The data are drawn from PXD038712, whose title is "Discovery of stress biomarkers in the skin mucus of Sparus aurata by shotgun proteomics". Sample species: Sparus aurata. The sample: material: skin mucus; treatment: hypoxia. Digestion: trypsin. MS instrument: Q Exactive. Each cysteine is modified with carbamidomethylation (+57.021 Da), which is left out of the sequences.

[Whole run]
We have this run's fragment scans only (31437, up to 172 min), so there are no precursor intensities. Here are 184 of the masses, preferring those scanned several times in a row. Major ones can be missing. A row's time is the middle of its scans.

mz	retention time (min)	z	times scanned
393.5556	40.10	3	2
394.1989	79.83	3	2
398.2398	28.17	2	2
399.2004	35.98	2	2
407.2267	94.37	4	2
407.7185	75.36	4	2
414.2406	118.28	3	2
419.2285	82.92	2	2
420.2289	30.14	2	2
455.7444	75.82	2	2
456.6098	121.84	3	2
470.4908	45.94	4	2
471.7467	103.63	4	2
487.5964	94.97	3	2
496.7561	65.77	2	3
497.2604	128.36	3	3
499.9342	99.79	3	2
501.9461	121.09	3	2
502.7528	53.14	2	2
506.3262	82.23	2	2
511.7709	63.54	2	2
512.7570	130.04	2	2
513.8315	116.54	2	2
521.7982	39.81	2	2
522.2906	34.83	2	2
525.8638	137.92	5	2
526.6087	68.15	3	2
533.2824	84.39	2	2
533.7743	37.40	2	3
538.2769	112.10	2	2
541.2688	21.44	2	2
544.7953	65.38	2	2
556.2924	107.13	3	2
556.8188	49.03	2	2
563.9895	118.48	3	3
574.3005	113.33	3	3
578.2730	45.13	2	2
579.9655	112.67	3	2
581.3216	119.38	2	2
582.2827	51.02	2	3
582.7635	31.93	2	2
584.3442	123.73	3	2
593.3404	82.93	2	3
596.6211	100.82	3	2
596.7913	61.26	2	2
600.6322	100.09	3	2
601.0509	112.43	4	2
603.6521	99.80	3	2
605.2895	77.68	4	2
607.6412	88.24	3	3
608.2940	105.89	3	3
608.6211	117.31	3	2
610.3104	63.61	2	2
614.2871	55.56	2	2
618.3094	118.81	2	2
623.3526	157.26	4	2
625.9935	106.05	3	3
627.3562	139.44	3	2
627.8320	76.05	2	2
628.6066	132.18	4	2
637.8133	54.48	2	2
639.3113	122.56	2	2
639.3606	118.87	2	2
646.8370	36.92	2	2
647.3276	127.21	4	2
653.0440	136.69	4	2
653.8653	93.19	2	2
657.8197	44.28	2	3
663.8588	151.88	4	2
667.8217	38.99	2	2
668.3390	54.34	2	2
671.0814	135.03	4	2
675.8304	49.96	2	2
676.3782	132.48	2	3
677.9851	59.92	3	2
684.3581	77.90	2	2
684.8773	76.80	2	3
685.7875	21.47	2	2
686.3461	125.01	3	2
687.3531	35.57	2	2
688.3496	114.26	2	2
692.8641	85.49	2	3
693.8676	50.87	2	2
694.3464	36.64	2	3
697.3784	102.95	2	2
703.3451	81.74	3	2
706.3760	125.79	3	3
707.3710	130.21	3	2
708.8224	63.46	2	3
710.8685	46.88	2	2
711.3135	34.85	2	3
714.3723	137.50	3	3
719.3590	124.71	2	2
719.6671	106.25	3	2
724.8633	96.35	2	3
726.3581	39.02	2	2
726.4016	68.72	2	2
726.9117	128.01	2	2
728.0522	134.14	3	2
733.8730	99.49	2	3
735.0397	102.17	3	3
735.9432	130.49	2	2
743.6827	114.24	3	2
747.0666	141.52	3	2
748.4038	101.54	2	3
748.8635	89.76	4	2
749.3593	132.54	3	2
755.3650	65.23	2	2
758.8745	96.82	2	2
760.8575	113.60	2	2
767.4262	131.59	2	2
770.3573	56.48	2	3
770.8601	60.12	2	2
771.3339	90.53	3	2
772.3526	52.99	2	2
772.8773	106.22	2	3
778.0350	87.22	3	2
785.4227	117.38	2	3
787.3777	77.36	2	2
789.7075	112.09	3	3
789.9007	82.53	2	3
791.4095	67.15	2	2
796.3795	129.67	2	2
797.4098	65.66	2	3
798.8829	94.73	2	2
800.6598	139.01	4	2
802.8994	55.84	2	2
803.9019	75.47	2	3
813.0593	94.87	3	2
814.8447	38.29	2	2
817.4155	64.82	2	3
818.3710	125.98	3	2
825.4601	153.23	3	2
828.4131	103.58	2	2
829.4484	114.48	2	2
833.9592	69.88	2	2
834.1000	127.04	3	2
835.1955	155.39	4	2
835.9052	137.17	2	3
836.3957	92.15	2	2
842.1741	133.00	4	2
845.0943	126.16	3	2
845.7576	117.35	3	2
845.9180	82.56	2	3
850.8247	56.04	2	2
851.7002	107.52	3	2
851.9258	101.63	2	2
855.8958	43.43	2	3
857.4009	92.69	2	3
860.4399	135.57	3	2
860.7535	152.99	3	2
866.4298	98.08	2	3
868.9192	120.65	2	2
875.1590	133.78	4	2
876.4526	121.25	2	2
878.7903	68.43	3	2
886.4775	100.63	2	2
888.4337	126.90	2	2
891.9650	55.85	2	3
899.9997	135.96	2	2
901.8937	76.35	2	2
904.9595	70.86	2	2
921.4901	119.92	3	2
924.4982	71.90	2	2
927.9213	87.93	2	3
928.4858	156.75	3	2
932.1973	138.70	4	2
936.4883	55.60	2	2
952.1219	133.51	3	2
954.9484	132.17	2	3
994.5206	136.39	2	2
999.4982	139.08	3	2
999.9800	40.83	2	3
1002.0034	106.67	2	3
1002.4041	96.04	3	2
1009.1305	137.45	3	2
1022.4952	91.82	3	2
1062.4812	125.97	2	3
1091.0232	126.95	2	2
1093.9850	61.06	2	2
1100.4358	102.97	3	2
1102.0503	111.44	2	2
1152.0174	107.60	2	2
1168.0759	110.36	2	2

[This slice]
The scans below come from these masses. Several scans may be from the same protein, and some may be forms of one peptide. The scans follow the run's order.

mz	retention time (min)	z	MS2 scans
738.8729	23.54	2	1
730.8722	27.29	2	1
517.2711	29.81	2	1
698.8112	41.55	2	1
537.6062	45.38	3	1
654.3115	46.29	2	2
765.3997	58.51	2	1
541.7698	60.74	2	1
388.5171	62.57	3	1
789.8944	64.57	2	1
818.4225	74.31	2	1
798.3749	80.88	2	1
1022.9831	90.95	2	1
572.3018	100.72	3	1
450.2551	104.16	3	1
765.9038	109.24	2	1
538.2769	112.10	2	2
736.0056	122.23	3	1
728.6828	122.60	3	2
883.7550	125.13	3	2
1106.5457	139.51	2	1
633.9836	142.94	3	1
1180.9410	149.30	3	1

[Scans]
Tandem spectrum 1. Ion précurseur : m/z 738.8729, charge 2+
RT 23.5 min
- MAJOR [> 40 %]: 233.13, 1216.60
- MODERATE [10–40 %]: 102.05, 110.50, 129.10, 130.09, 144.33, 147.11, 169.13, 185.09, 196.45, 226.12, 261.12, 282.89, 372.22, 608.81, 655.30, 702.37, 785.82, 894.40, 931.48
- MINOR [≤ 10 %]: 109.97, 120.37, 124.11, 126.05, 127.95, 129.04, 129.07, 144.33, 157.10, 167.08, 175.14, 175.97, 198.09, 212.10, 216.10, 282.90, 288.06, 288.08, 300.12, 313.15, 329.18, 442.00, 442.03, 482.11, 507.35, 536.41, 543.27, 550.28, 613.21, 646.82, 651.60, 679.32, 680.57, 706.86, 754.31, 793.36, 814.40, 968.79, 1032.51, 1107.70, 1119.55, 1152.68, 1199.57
Identified fragments:
mz,ion
147.11,y1
372.22,y3
702.37,y6
931.48,y8
1032.51,y9
1119.55,y10
1216.60,y11
608.81,y11^2+
261.12,b2
129.10,y1-H2O
130.09,y1-NH3
1199.57,y11-NH3
233.13,a2
706.86,precursor-CH4SO^2+
157.10,PS-CO internal
167.08,PS-H2O internal
185.09,PS internal
226.12,QP internal
Shortlist:
1. M[Oxidation]LPSTTQTTQPQK | 0.99
From: Ubiquitin associated protein 2b (LOC115581831, A0A671VN86)

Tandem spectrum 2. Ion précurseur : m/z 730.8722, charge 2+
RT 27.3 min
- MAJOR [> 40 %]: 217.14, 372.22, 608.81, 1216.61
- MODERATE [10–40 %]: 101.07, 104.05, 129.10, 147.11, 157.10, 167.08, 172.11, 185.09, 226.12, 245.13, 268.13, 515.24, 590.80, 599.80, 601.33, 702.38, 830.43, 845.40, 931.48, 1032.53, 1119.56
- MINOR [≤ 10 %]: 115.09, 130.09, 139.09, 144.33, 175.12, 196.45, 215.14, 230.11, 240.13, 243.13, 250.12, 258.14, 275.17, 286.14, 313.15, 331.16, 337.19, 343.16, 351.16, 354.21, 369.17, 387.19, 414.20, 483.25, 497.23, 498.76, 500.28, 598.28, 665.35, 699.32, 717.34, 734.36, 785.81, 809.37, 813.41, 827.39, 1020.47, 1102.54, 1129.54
Against scan 1, this peptide measures about 16.00 Da lighter. The peaks in common include that scan's y1, y3, y6, y8, y9, y10, y11 and y11^2+.
Identified fragments:
mz,ion
147.11,y1
275.17,y2
372.22,y3
500.28,y4
601.33,y5
702.38,y6
830.43,y7
931.48,y8
1032.53,y9
1119.56,y10
1216.61,y11
608.81,y11^2+
665.35,y12^2+
245.13,b2
129.10,y1-H2O
130.09,y1-NH3
258.14,y2-NH3
354.21,y3-H2O
483.25,y4-NH3
813.41,y7-NH3
1102.54,y10-NH3
599.80,y11-H2O^2+
217.14,a2
157.10,PS-CO internal
167.08,PS-H2O internal
185.09,PS internal
226.12,QP internal
230.11,TQ internal
268.13,PST-H2O internal
286.14,PST internal
313.15,TTQ-H2O internal
331.16,TTQ internal
387.19,PSTT internal
515.24,PSTTQ internal
101.07,Imm-Q
104.05,Imm-M
Shortlist:
1. MLPSTTQTTQPQK | 0.99
From: Ubiquitin associated protein 2b (LOC115581831, A0A671VN86)

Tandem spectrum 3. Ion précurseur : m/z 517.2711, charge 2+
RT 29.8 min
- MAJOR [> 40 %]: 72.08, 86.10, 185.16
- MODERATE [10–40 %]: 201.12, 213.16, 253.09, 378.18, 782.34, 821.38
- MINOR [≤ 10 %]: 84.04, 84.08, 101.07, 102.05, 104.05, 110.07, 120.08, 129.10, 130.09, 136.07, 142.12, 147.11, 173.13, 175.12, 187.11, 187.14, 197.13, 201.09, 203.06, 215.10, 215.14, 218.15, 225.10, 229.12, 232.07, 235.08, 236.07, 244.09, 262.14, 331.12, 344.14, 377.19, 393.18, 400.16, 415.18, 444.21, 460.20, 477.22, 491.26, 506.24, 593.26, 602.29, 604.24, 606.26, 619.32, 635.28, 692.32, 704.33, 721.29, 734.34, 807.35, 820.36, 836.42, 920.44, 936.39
Identified fragments:
mz,ion
147.11,y1
218.15,y2
378.18,y3
491.26,y4
619.32,y5
734.34,y6
821.38,y7
920.44,y8
213.16,b2
129.10,y1-H2O
130.09,y1-NH3
201.12,y2-NH3
602.29,y5-NH3
185.16,a2
187.11,VS internal
203.06,SD internal
232.07,CA internal
244.09,DQ internal
331.12,SDQ internal
444.21,SDQL internal
72.08,Imm-V
84.04,Imm-Q-NH3
84.08,Imm-K-NH3
86.10,Imm-L/I
101.07,Imm-Q
Shortlist:
1. IVSDQLCAK | 0.99
From: IST1 homolog (IST1, A0A671TQV3)
Likely also present: LTVDEACAR/2 at m/z 517.75, with y1 175.12, b2 215.14, y4 477.22, y5 606.26, y6 721.29, y7 820.36

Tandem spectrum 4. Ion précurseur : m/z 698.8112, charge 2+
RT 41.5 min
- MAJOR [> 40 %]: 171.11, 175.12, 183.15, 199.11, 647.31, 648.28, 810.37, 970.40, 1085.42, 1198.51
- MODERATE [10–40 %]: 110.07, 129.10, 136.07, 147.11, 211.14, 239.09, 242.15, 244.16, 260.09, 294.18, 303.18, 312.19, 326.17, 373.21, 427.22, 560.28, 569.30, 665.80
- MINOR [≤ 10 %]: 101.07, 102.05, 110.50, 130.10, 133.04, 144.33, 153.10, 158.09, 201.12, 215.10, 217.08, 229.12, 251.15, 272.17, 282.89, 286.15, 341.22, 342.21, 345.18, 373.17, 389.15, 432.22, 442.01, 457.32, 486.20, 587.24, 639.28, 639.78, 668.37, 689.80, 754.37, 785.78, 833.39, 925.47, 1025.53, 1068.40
Identified fragments:
mz,ion
175.12,y1
303.18,y2
432.22,y3
560.28,y4
647.31,y5
810.37,y6
970.40,y7
1085.42,y8
1198.51,y9
648.28,y10^2+
199.11,b2
312.19,b3
427.22,b4
587.24,b5
158.09,y1-NH3
286.15,y2-NH3
1068.40,y8-NH3
639.28,y10-H2O^2+
294.18,b3-H2O
171.11,a2
689.80,precursor-H2O^2+
183.15,PL-CO internal
201.12,LD-CO internal
211.14,PL internal
229.12,LD internal
326.17,PLD internal
389.15,LDC internal
486.20,PLDC internal
101.07,Imm-Q
102.05,Imm-E
133.04,Imm-C(cam)
136.07,Imm-Y
Shortlist:
1. TPLDCYSQEQR | 0.99
From: Engulfment and cell motility 3 (ELMO3, A0A671UVL0)

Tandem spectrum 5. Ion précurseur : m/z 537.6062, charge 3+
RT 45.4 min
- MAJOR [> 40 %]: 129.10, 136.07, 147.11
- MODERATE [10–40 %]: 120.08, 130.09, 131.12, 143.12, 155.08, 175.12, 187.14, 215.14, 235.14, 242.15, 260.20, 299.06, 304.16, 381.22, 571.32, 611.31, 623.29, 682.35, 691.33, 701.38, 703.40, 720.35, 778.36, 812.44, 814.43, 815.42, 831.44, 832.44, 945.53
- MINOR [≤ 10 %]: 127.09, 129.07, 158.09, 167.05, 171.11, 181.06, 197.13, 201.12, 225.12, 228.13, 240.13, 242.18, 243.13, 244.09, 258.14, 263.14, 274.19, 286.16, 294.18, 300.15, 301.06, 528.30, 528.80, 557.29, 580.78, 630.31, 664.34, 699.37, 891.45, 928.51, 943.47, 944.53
Identified fragments:
mz,ion
175.12,y1
304.16,y2
691.33,y6
778.36,y7
891.45,y8
258.14,b2
557.29,b5
720.35,b6
158.09,y1-NH3
240.13,b2-H2O
815.42,b7-H2O
300.15,IAD internal
136.07,Imm-Y
Shortlist:
1. KEIADYLSSGKDER | 0.99
From: IST1 homolog (IST1, A0A671TQV3)

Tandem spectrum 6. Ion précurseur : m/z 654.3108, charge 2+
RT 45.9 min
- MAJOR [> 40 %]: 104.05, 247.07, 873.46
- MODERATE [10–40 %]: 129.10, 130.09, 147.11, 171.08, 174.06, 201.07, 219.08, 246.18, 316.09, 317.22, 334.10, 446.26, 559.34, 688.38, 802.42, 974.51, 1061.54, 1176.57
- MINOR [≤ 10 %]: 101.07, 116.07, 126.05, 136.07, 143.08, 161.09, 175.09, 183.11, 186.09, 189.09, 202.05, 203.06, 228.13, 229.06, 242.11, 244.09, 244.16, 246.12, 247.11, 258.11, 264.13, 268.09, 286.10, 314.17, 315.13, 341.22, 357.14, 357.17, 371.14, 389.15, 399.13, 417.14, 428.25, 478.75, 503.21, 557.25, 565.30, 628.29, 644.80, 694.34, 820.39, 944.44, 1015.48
Identified fragments:
mz,ion
147.11,y1
246.18,y2
317.22,y3
446.26,y4
559.34,y5
688.38,y6
802.42,y7
873.46,y8
974.51,y9
1061.54,y10
1176.57,y11
247.07,b2
334.10,b3
129.10,y1-H2O
130.09,y1-NH3
428.25,y4-H2O
478.75,y9-H2O^2+
229.06,b2-H2O
316.09,b3-H2O
417.14,b4-H2O
219.08,a2
161.09,ST-CO internal
171.08,ST-H2O internal
186.09,AN internal
189.09,ST internal
203.06,DS internal
244.09,NE internal
314.17,IEA internal
315.13,ANE internal
357.17,NEI internal
104.05,Imm-M
Shortlist:
1. MDSTANEIEAVK | 0.99
From: Protein disulfide-isomerase (P4HB, A0A671TLY7)

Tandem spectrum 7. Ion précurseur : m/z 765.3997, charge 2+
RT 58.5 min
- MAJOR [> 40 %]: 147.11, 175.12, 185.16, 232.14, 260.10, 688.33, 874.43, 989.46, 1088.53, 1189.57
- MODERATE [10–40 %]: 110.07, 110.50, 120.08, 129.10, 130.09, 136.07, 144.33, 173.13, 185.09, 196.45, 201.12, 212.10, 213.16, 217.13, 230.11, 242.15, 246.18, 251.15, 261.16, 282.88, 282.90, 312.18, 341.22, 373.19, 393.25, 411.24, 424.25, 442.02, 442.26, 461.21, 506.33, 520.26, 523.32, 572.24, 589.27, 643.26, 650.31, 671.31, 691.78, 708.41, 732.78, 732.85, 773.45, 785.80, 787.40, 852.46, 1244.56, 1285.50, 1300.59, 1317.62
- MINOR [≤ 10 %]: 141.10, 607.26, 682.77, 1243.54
Identified fragments:
mz,ion
175.12,y1
232.14,y2
461.21,y5
589.27,y6
688.33,y7
787.40,y8
874.43,y9
989.46,y10
1088.53,y11
1189.57,y12
1317.62,y13
213.16,b2
341.22,b3
442.26,b4
572.24,y6-NH3
671.31,y7-NH3
1300.59,y13-NH3
650.31,y13-H2O^2+
424.25,b4-H2O
523.32,b5-H2O
185.16,a2
173.13,TV-CO internal
201.12,TV internal
212.10,QT-H2O internal
230.11,QT internal
242.15,IQ internal
Shortlist:
1. VIQTVDSVVQGGDGR | 0.99
From: Forkhead box K1 (FOXK1, A0A671U350)

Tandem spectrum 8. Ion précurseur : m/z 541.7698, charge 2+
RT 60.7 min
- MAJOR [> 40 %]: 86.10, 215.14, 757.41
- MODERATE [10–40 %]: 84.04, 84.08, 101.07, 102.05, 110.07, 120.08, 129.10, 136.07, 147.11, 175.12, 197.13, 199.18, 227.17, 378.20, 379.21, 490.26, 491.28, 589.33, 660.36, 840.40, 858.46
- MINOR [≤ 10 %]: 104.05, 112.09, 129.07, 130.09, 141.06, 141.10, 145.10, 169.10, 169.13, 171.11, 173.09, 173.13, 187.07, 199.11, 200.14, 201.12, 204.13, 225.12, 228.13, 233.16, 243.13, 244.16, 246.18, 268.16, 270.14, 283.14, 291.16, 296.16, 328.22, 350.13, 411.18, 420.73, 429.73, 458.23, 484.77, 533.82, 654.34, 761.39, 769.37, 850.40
Identified fragments:
mz,ion
147.11,y1
204.13,y2
291.16,y3
378.20,y4
491.28,y5
654.34,y6
769.37,y7
840.40,y8
243.13,b2
129.10,y1-H2O
130.09,y1-NH3
225.12,b2-H2O
296.16,b3-H2O
411.18,b4-H2O
102.05,a1
215.14,a2
350.13,ADY internal
84.04,Imm-E-H2O
84.08,Imm-K-NH3
86.10,Imm-L/I
136.07,Imm-Y
Shortlist:
1. EIADYLSSGK | 0.99
From: IST1 homolog (IST1, A0A671TQV3)

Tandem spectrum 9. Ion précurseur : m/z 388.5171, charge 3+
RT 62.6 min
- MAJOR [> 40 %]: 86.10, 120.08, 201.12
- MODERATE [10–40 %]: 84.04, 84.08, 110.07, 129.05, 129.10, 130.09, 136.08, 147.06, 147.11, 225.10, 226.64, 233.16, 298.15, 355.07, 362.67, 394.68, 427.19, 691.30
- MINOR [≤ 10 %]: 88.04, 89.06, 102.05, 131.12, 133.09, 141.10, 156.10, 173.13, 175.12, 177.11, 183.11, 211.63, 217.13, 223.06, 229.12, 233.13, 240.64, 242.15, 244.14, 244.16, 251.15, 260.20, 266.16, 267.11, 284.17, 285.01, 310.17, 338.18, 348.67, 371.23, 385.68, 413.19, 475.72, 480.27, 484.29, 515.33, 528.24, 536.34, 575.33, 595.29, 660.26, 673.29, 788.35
Identified fragments:
mz,ion
147.11,y1
284.17,y2
528.24,y4
691.30,y5
788.35,y6
394.68,y6^2+
229.12,b2
129.10,y1-H2O
130.09,y1-NH3
266.16,y2-H2O
673.29,y5-H2O
385.68,y6-H2O^2+
88.04,a1
201.12,a2
267.11,EH internal
84.04,Imm-E-H2O
84.08,Imm-K-NH3
86.10,Imm-L/I
102.05,Imm-E
110.07,Imm-H
120.08,Imm-F
136.08,Imm-Y
Shortlist:
1. DLFPYDEHK | 0.99
From: Heparin binding growth factor (HDGF, A0A671VY78)

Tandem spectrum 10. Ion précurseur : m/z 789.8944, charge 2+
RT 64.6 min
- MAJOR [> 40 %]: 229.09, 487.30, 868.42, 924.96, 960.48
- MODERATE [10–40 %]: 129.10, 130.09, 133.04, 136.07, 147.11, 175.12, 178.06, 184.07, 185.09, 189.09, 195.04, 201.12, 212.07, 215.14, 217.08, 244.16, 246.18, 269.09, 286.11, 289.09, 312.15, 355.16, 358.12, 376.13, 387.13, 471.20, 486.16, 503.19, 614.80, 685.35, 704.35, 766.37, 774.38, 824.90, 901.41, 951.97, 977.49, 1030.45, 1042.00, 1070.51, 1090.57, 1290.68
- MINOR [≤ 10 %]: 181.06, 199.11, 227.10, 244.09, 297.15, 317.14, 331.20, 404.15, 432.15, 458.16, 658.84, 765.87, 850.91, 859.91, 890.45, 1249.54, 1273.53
Identified fragments:
mz,ion
147.11,y1
246.18,y2
704.35,y7
890.45,y9
977.49,y10
1090.57,y11
1290.68,y13
289.09,b2
376.13,b3
129.10,y1-H2O
130.09,y1-NH3
358.12,b3-H2O
471.20,b4-H2O
133.04,a1
Shortlist:
1. CQSLLSVSGSAQDVK | 0.99
From: Ring finger protein 31 (RNF31, A0A671YEL0)

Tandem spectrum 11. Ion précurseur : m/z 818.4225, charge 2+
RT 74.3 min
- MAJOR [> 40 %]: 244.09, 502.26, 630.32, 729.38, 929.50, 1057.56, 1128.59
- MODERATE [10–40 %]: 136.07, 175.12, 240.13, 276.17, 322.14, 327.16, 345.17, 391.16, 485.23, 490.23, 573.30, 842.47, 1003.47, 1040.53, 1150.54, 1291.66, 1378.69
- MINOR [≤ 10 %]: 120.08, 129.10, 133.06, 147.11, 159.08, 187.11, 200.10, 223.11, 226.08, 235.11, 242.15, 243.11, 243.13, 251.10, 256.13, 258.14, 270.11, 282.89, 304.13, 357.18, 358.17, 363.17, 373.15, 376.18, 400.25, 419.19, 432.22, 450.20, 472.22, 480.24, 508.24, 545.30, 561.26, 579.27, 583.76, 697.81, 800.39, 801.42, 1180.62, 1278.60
Identified fragments:
mz,ion
175.12,y1
276.17,y2
502.26,y4
573.30,y5
630.32,y6
729.38,y7
842.47,y8
929.50,y9
1057.56,y10
1128.59,y11
1291.66,y12
1378.69,y13
159.08,b2
258.14,b3
345.17,b4
508.24,b5
579.27,b6
485.23,y4-NH3
1040.53,y10-NH3
240.13,b3-H2O
327.16,b4-H2O
490.23,b5-H2O
561.26,b6-H2O
480.24,a5
187.11,SV internal
200.10,AQ internal
223.11,SY-CO internal
235.11,YA internal
251.10,SY internal
304.13,SYA-H2O internal
322.14,SYA internal
363.17,YAQ internal
450.20,SYAQ internal
136.07,Imm-Y
Shortlist:
1. ASVSYAQSLVGAPETR | 0.99
From: Mitochondrial-processing peptidase subunit beta (UQCRC1, A0A671VLZ9)

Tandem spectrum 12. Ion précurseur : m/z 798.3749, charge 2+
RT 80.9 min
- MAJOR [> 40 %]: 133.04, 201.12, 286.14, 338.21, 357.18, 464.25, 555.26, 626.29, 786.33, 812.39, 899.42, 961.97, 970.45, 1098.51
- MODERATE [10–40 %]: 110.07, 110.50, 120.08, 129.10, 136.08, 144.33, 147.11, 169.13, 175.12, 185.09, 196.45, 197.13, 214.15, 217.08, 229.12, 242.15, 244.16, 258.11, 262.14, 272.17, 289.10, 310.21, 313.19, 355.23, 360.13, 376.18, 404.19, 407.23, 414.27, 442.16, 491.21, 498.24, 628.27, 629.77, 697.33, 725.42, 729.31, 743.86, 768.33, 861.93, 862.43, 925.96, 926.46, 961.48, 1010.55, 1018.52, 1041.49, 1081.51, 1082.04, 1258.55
Identified fragments:
mz,ion
147.11,y1
262.14,y2
491.21,y4
628.27,y5
729.31,y6
786.33,y7
899.42,y8
970.45,y9
1041.49,y10
1098.51,y11
1258.55,y12
629.77,y12^2+
338.21,b3
498.24,b4
555.26,b5
626.29,b6
697.33,b7
129.10,y1-H2O
768.33,y7-H2O
197.13,a2
310.21,a3
242.15,AIG internal
289.10,CGA internal
313.19,GAAI internal
360.13,CGAA internal
110.07,Imm-H
133.04,Imm-C(cam)
Shortlist:
1. [Gln->pyro-Glu]-QLLCGAAIGTHNDDK | 0.99
From: Inosine-5'-monophosphate dehydrogenase (IMPDH2, A0A671YW46)

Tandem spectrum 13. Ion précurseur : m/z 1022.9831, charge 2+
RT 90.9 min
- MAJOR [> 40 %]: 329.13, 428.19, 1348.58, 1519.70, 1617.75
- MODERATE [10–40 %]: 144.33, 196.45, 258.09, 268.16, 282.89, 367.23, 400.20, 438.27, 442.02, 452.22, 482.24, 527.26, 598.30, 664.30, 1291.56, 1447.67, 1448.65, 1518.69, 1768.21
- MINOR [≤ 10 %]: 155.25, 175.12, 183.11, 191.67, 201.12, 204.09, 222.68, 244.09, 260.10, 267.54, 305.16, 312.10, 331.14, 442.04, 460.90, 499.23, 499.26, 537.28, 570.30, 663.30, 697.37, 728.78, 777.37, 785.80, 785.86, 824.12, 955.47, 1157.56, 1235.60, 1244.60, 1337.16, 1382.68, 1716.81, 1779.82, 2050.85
Identified fragments:
mz,ion
175.12,y1
452.22,y3
664.30,y5
1291.56,y10
1348.58,y11
1518.69,y13
1617.75,y14
258.09,b2
329.13,b3
428.19,b4
527.26,b5
598.30,b6
697.37,b7
400.20,a4
499.26,a5
570.30,a6
268.16,PAV internal
367.23,PAVV internal
438.27,PAVVA internal
1519.70,y13 iso1
Shortlist:
1. CPAVVAVGPCEQLPDYNR | 0.99
From: Mitochondrial-processing peptidase subunit beta (UQCRC1, A0A671VLZ9)

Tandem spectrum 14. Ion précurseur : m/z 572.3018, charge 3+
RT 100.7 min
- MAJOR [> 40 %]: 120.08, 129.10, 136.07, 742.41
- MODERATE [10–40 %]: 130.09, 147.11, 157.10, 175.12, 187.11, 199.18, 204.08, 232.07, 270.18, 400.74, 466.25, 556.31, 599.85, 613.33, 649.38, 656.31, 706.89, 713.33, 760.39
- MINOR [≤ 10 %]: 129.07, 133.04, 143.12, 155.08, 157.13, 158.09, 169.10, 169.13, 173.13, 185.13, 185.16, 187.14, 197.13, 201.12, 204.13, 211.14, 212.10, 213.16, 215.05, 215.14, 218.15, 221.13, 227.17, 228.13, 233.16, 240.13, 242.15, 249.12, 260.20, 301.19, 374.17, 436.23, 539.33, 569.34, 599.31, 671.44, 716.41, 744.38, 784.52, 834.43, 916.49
Identified fragments:
mz,ion
175.12,y1
400.74,y6^2+
599.85,y10^2+
649.38,y11^2+
706.89,y12^2+
742.41,y13^2+
232.07,b2
158.09,y1-NH3
204.08,a2
133.04,Imm-C(cam)
Shortlist:
1. ACADVGLLDENLLRR | 0.99
From: Ubiquitin conjugation factor E4 B (UBE4B, A0A671V0X1)
Likely also present: GVLLFGPPGTGK/2 at m/z 571.83, with y1 147.11, b2 157.10, y2 204.13, b3 270.18, y6 556.31, y7 613.33, y8 760.39

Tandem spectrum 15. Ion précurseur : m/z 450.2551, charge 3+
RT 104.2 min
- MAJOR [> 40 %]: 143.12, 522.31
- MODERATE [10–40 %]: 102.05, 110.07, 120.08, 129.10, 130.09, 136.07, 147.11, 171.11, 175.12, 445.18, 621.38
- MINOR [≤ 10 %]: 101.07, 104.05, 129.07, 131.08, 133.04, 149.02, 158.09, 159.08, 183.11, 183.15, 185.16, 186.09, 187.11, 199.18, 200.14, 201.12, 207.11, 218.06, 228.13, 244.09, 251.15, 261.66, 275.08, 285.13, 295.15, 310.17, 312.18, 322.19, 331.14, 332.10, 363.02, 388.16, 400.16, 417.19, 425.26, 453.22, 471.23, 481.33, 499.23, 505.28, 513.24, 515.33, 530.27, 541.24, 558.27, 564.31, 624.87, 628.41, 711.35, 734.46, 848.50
Identified fragments:
mz,ion
175.12,y1
312.18,y2
425.26,y3
522.31,y4
261.66,y4^2+
621.38,y5
734.46,y6
848.50,y7
171.11,b2
158.09,y1-NH3
295.15,y2-NH3
505.28,y4-NH3
711.35,b7-NH3
143.12,a2
200.14,NI-CO internal
218.06,GC internal
228.13,NI internal
251.15,LH internal
275.08,CN internal
331.14,LGC internal
332.10,GCN internal
388.16,CNI internal
445.18,LGCN internal
110.07,Imm-H
133.04,Imm-C(cam)
Shortlist:
1. GLLGCNIVPLHR | 0.99
From: 26S proteasome non-ATPase regulatory subunit 9 (PSMD9, A0A671VQK1)

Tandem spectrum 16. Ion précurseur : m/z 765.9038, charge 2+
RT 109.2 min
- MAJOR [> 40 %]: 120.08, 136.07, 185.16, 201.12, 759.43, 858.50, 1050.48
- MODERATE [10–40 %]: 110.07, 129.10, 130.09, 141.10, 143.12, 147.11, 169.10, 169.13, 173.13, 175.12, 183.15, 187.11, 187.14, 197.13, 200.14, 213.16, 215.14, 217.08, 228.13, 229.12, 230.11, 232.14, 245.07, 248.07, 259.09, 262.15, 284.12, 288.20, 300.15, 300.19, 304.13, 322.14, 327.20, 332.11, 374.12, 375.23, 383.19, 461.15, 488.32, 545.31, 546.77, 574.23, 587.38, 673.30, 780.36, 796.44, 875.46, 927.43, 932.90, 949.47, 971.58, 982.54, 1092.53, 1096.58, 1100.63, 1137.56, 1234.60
Identified fragments:
mz,ion
175.12,y1
262.15,y2
375.23,y3
488.32,y4
587.38,y5
759.43,y7
858.50,y8
971.58,y9
1100.63,y10
187.11,b2
673.30,b6
169.10,b2-H2O
284.12,b3-H2O
332.11,SDE internal
374.12,DEE internal
461.15,SDEE internal
Shortlist:
1. VSDEELVGDVIISR | 0.99
From: tRNA (guanine-N(7)-)-methyltransferase (METTL1, A0A671YC09)

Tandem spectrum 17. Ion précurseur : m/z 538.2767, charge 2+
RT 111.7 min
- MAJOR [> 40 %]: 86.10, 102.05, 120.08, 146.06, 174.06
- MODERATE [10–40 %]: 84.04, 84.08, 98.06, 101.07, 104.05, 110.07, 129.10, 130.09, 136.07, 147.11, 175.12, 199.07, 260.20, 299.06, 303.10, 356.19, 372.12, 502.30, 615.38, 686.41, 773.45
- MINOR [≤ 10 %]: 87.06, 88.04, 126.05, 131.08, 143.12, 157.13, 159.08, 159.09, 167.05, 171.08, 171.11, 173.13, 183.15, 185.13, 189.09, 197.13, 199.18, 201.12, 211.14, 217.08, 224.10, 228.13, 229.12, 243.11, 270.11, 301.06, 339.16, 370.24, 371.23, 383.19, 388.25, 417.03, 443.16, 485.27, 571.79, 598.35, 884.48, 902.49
Identified fragments: none
Shortlist: no confident match

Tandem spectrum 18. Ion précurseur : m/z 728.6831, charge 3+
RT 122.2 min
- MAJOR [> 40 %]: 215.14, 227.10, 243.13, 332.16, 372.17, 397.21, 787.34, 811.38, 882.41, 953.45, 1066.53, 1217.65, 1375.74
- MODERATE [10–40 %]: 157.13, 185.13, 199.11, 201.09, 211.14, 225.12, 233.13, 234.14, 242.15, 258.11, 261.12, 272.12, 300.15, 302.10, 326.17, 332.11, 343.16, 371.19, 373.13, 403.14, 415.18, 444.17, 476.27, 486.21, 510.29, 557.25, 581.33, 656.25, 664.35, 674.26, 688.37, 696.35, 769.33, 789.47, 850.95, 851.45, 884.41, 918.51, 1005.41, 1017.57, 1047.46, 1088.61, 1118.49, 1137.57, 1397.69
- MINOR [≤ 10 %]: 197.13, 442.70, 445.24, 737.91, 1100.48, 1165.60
Identified fragments:
mz,ion
234.14,y2
397.21,y3
199.11,y3^2+
510.29,y4
581.33,y5
696.35,y6
811.38,y7
882.41,y8
953.45,y9
1066.53,y10
1137.57,y11
1397.69,y13
272.12,b3
343.16,b4
674.26,b7
787.34,b8
1047.46,b10
1118.49,b11
656.25,b7-H2O
769.33,b8-H2O
1100.48,b11-H2O
157.13,AI-CO internal
185.13,AI internal
201.09,AE internal
211.14,IP internal
233.13,PY-CO internal
258.11,AAD internal
261.12,PY internal
300.15,DAI internal
302.10,ADD internal
326.17,DIP internal
332.11,TDD internal
332.16,PYA internal
371.19,IAAD internal
373.13,AADD internal
403.14,ATDD internal
415.18,DDAI internal
445.24,IPYA internal
Shortlist:
1. AAEATDDIPYAIAADDAIYSK | 0.99
From: Protein disulfide-isomerase (P4HB, A0A671TLY7)

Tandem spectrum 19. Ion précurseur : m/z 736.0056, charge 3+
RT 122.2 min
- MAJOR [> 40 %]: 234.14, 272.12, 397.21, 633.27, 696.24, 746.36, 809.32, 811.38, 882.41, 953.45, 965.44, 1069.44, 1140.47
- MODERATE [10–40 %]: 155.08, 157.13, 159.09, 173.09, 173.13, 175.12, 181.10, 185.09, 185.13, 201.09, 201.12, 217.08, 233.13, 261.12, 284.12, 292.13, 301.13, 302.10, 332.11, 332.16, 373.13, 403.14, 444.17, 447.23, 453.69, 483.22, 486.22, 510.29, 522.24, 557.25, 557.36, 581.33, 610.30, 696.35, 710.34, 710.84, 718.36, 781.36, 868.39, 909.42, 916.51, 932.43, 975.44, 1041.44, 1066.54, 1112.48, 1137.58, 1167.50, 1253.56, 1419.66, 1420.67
Against scan 18, the neutral mass is about 21.97 Da heavier. Recurring here: that scan's y4, y5, y6, y7, y8, y9, y10 and y11. Moved by the same mass: that scan's b7 to 696.24, b8 to 809.32, b10 to 1069.44, b11 to 1140.47.
Identified fragments:
mz,ion
234.14,y2
397.21,y3
510.29,y4
581.33,y5
696.35,y6
811.38,y7
882.41,y8
953.45,y9
1066.54,y10
1137.58,y11
932.43,y17^2+
272.12,b3
696.24,b7
809.32,b8
1069.44,b10
1140.47,b11
1253.56,b12
1041.44,a10
1112.48,a11
155.08,AT-H2O internal
157.13,AI-CO internal
173.09,AT internal
185.13,AI internal
201.09,AE internal
217.08,TD internal
233.13,PY-CO internal
261.12,PY internal
302.10,ADD internal
332.16,PYA internal
373.13,AADD internal
Shortlist:
1. AAEATDDIPYAIAADDAIYSK with a sodium ion in place of a proton (+21.982 Da); the site is not settled | 0.90
From: Protein disulfide-isomerase (P4HB, A0A671TLY7)

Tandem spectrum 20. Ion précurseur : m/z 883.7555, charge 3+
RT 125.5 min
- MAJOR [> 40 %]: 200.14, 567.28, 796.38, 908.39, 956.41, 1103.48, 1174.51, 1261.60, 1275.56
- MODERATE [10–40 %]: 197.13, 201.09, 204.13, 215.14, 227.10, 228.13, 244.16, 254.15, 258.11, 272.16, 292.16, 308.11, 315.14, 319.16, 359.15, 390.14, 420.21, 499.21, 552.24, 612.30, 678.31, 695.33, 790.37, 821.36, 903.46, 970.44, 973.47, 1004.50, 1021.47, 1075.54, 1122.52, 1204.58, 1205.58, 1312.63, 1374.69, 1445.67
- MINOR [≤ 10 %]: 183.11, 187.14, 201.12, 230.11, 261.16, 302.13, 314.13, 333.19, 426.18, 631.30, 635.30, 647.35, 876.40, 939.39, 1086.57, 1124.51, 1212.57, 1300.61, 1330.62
Identified fragments:
mz,ion
204.13,y2
319.16,y3
420.21,y4
567.28,y5
695.33,y6
796.38,y7
956.41,y8
1103.48,y9
552.24,y9^2+
1174.51,y10
1275.56,y11
1445.67,y13
292.16,b2
790.37,b7
903.46,b8
1004.50,b9
1075.54,b10
1204.58,b11
1261.60,b12
631.30,b12^2+
1374.69,b13
302.13,y3-NH3
678.31,y6-NH3
939.39,y8-NH3
1122.52,y21-NH3^2+
187.14,IT-CO internal
197.13,IT-H2O internal
201.09,AE internal
215.14,IT internal
227.10,PE internal
230.11,TQ internal
254.15,GIT-H2O internal
258.11,AEG internal
272.16,GIT internal
308.11,FC internal
314.13,PES internal
359.15,TAEG internal
390.14,CTQ internal
499.21,PESNA internal
612.30,PESNAI internal
1205.58,b11 iso1
Shortlist:
1. YKPESNAITAEGITAFCTQFTDGK | 0.99
From: Protein disulfide-isomerase (P4HB, A0A671TLY7)

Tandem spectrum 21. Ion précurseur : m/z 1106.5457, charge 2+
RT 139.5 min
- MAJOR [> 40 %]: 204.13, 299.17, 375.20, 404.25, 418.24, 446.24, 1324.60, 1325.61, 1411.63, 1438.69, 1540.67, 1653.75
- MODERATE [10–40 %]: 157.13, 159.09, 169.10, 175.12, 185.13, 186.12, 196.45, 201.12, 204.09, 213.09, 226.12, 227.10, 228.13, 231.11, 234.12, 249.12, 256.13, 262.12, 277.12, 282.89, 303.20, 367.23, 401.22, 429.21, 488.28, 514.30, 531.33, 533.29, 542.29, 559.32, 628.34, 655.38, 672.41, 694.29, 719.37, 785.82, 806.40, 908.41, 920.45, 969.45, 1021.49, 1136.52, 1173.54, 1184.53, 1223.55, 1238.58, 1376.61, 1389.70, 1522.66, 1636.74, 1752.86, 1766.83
Identified fragments:
mz,ion
204.13,y2
303.20,y3
404.25,y4
533.29,y5
719.37,y6
806.40,y7
920.45,y8
1021.49,y9
1136.52,y10
1223.55,y11
1324.60,y12
1411.63,y13
1540.67,y14
1653.75,y15
1766.83,y16
185.13,b2
299.17,b3
446.24,b4
559.32,b5
672.41,b6
186.12,y2-H2O
1522.66,y14-H2O
1636.74,y15-NH3
429.21,b4-NH3
542.29,b5-NH3
655.38,b6-NH3
157.13,a2
418.24,a4
531.33,a5
201.12,TV internal
228.13,IN internal
234.12,NF-CO internal
262.12,NF internal
375.20,INF internal
488.28,INFL internal
159.09,Imm-W
Shortlist:
1. AINFLLESTSDTNSWETVGK | 0.99
From: Ubiquitin associated protein 2b (LOC115581831, A0A671VN86)

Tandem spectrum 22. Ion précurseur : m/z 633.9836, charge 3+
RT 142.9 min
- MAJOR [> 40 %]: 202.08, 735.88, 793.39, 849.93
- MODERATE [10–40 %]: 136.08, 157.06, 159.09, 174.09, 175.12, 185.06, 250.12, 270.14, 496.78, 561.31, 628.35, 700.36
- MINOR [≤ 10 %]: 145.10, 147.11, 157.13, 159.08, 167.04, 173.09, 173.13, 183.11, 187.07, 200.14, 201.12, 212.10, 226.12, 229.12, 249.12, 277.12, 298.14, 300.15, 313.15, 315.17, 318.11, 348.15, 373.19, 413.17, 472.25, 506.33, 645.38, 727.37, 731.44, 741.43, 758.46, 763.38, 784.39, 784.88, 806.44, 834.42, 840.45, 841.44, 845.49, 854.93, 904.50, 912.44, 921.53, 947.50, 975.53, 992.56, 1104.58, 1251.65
Identified fragments:
mz,ion
175.12,y1
645.38,y5
758.46,y6
921.53,y7
992.56,y8
496.78,y8^2+
561.31,y9^2+
700.36,y11^2+
735.88,y12^2+
793.39,y13^2+
849.93,y14^2+
202.08,b2
315.17,b3
628.35,y5-NH3
741.43,y6-NH3
904.50,y7-NH3
975.53,y8-NH3
1104.58,y9-NH3
1251.65,y10-NH3
784.39,y13-H2O^2+
784.88,y13-NH3^2+
185.06,b2-NH3
298.14,b3-NH3
413.17,b4-NH3
174.09,a2
159.08,DA-CO internal
173.13,IS-CO internal
183.11,IS-H2O internal
187.07,DA internal
201.12,IS internal
229.12,ID internal
249.12,FE-CO internal
277.12,FE internal
300.15,IDA internal
318.11,DAM internal
348.15,FEA internal
136.08,Imm-Y
Shortlist:
1. SNIDAMFEAYISNLRR | 0.99
From: Cytoskeletal type II keratin 8 (A0A1S6JYS2)

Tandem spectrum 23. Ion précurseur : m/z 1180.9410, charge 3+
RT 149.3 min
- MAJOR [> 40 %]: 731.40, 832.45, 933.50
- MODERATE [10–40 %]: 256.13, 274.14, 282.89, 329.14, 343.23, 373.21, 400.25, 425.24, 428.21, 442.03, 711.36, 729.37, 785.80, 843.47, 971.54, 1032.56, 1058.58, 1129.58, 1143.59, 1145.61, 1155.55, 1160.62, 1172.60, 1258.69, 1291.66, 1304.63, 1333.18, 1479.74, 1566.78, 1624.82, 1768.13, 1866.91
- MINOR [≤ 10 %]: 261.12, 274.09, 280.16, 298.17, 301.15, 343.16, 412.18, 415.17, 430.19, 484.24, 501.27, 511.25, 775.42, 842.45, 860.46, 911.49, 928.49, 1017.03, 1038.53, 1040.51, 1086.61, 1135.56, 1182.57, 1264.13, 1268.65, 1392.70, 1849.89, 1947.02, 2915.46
Identified fragments:
mz,ion
343.23,y3
400.25,y4
731.40,y7
832.45,y8
933.50,y9
1032.56,y10
1160.62,y11
1291.66,y12
1392.70,y13
1479.74,y14
1566.78,y15
1866.91,y18
274.14,b3
373.21,b4
860.46,b9
1143.59,y11-NH3
1849.89,y18-NH3
256.13,b3-H2O
729.37,b8-H2O
301.15,SNV internal
Shortlist:
1. SSVVSSSLLSDLEGLSLSNVSSTMQVTTPSFGPVK | 0.90
From: AP-3 complex subunit beta (AP3B1, A0A671V2W2)

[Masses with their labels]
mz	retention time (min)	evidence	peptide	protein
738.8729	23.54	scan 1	M[Oxidation]LPSTTQTTQPQK	Ubiquitin associated protein 2b (A0A671VN86)
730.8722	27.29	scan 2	MLPSTTQTTQPQK	Ubiquitin associated protein 2b (A0A671VN86)
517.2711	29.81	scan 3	IVSDQLCAK	IST1
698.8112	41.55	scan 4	TPLDCYSQEQR	ELMO3
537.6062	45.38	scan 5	KEIADYLSSGKDER	IST1
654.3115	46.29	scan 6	MDSTANEIEAVK	P4HB
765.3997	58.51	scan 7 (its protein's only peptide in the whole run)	VIQTVDSVVQGGDGR	FOXK1 (rests on one peptide)
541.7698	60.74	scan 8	EIADYLSSGK	IST1
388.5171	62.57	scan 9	DLFPYDEHK	HDGF
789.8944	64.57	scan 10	CQSLLSVSGSAQDVK	RNF31
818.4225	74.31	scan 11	ASVSYAQSLVGAPETR	UQCRC1
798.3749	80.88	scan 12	[Gln->pyro-Glu]-QLLCGAAIGTHNDDK	IMPDH2
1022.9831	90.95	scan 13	CPAVVAVGPCEQLPDYNR	UQCRC1
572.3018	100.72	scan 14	ACADVGLLDENLLRR	UBE4B
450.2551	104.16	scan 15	GLLGCNIVPLHR	PSMD9
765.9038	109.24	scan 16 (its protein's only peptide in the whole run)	VSDEELVGDVIISR	METTL1 (rests on one peptide)
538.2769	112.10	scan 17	unknown	-
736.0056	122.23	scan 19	AAEATDDIPYAIAADDAIYSK with a sodium ion in place of a proton (+21.982 Da); the site is not settled	P4HB
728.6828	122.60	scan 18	AAEATDDIPYAIAADDAIYSK	P4HB
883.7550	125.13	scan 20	YKPESNAITAEGITAFCTQFTDGK	P4HB
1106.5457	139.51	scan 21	AINFLLESTSDTNSWETVGK	Ubiquitin associated protein 2b (A0A671VN86)
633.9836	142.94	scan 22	SNIDAMFEAYISNLRR	Cytoskeletal type II keratin 8 (A0A1S6JYS2)
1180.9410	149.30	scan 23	SSVVSSSLLSDLEGLSLSNVSSTMQVTTPSFGPVK	AP3B1

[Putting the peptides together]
- Scans 1, 2 and 21: 2 peptides of Ubiquitin associated protein 2b (LOC115581831, A0A671VN86). These scans cover residues 17-29 and 84-103 of its 1186 residues.
- Scans 3, 5 and 8: 3 peptides of IST1 homolog (IST1, A0A671TQV3). These scans cover residues 38-51 and 119-127 of its 347 residues.
- Scans 6, 18, 19 and 20: 3 peptides of Protein disulfide-isomerase (P4HB, A0A671TLY7). These scans cover residues 173-193, 325-348 and 423-434 of its 513 residues.
- Scans 11 and 13: 2 peptides of Mitochondrial-processing peptidase subunit beta (UQCRC1, A0A671VLZ9). These scans cover residues 104-119 and 523-540 of its 550 residues.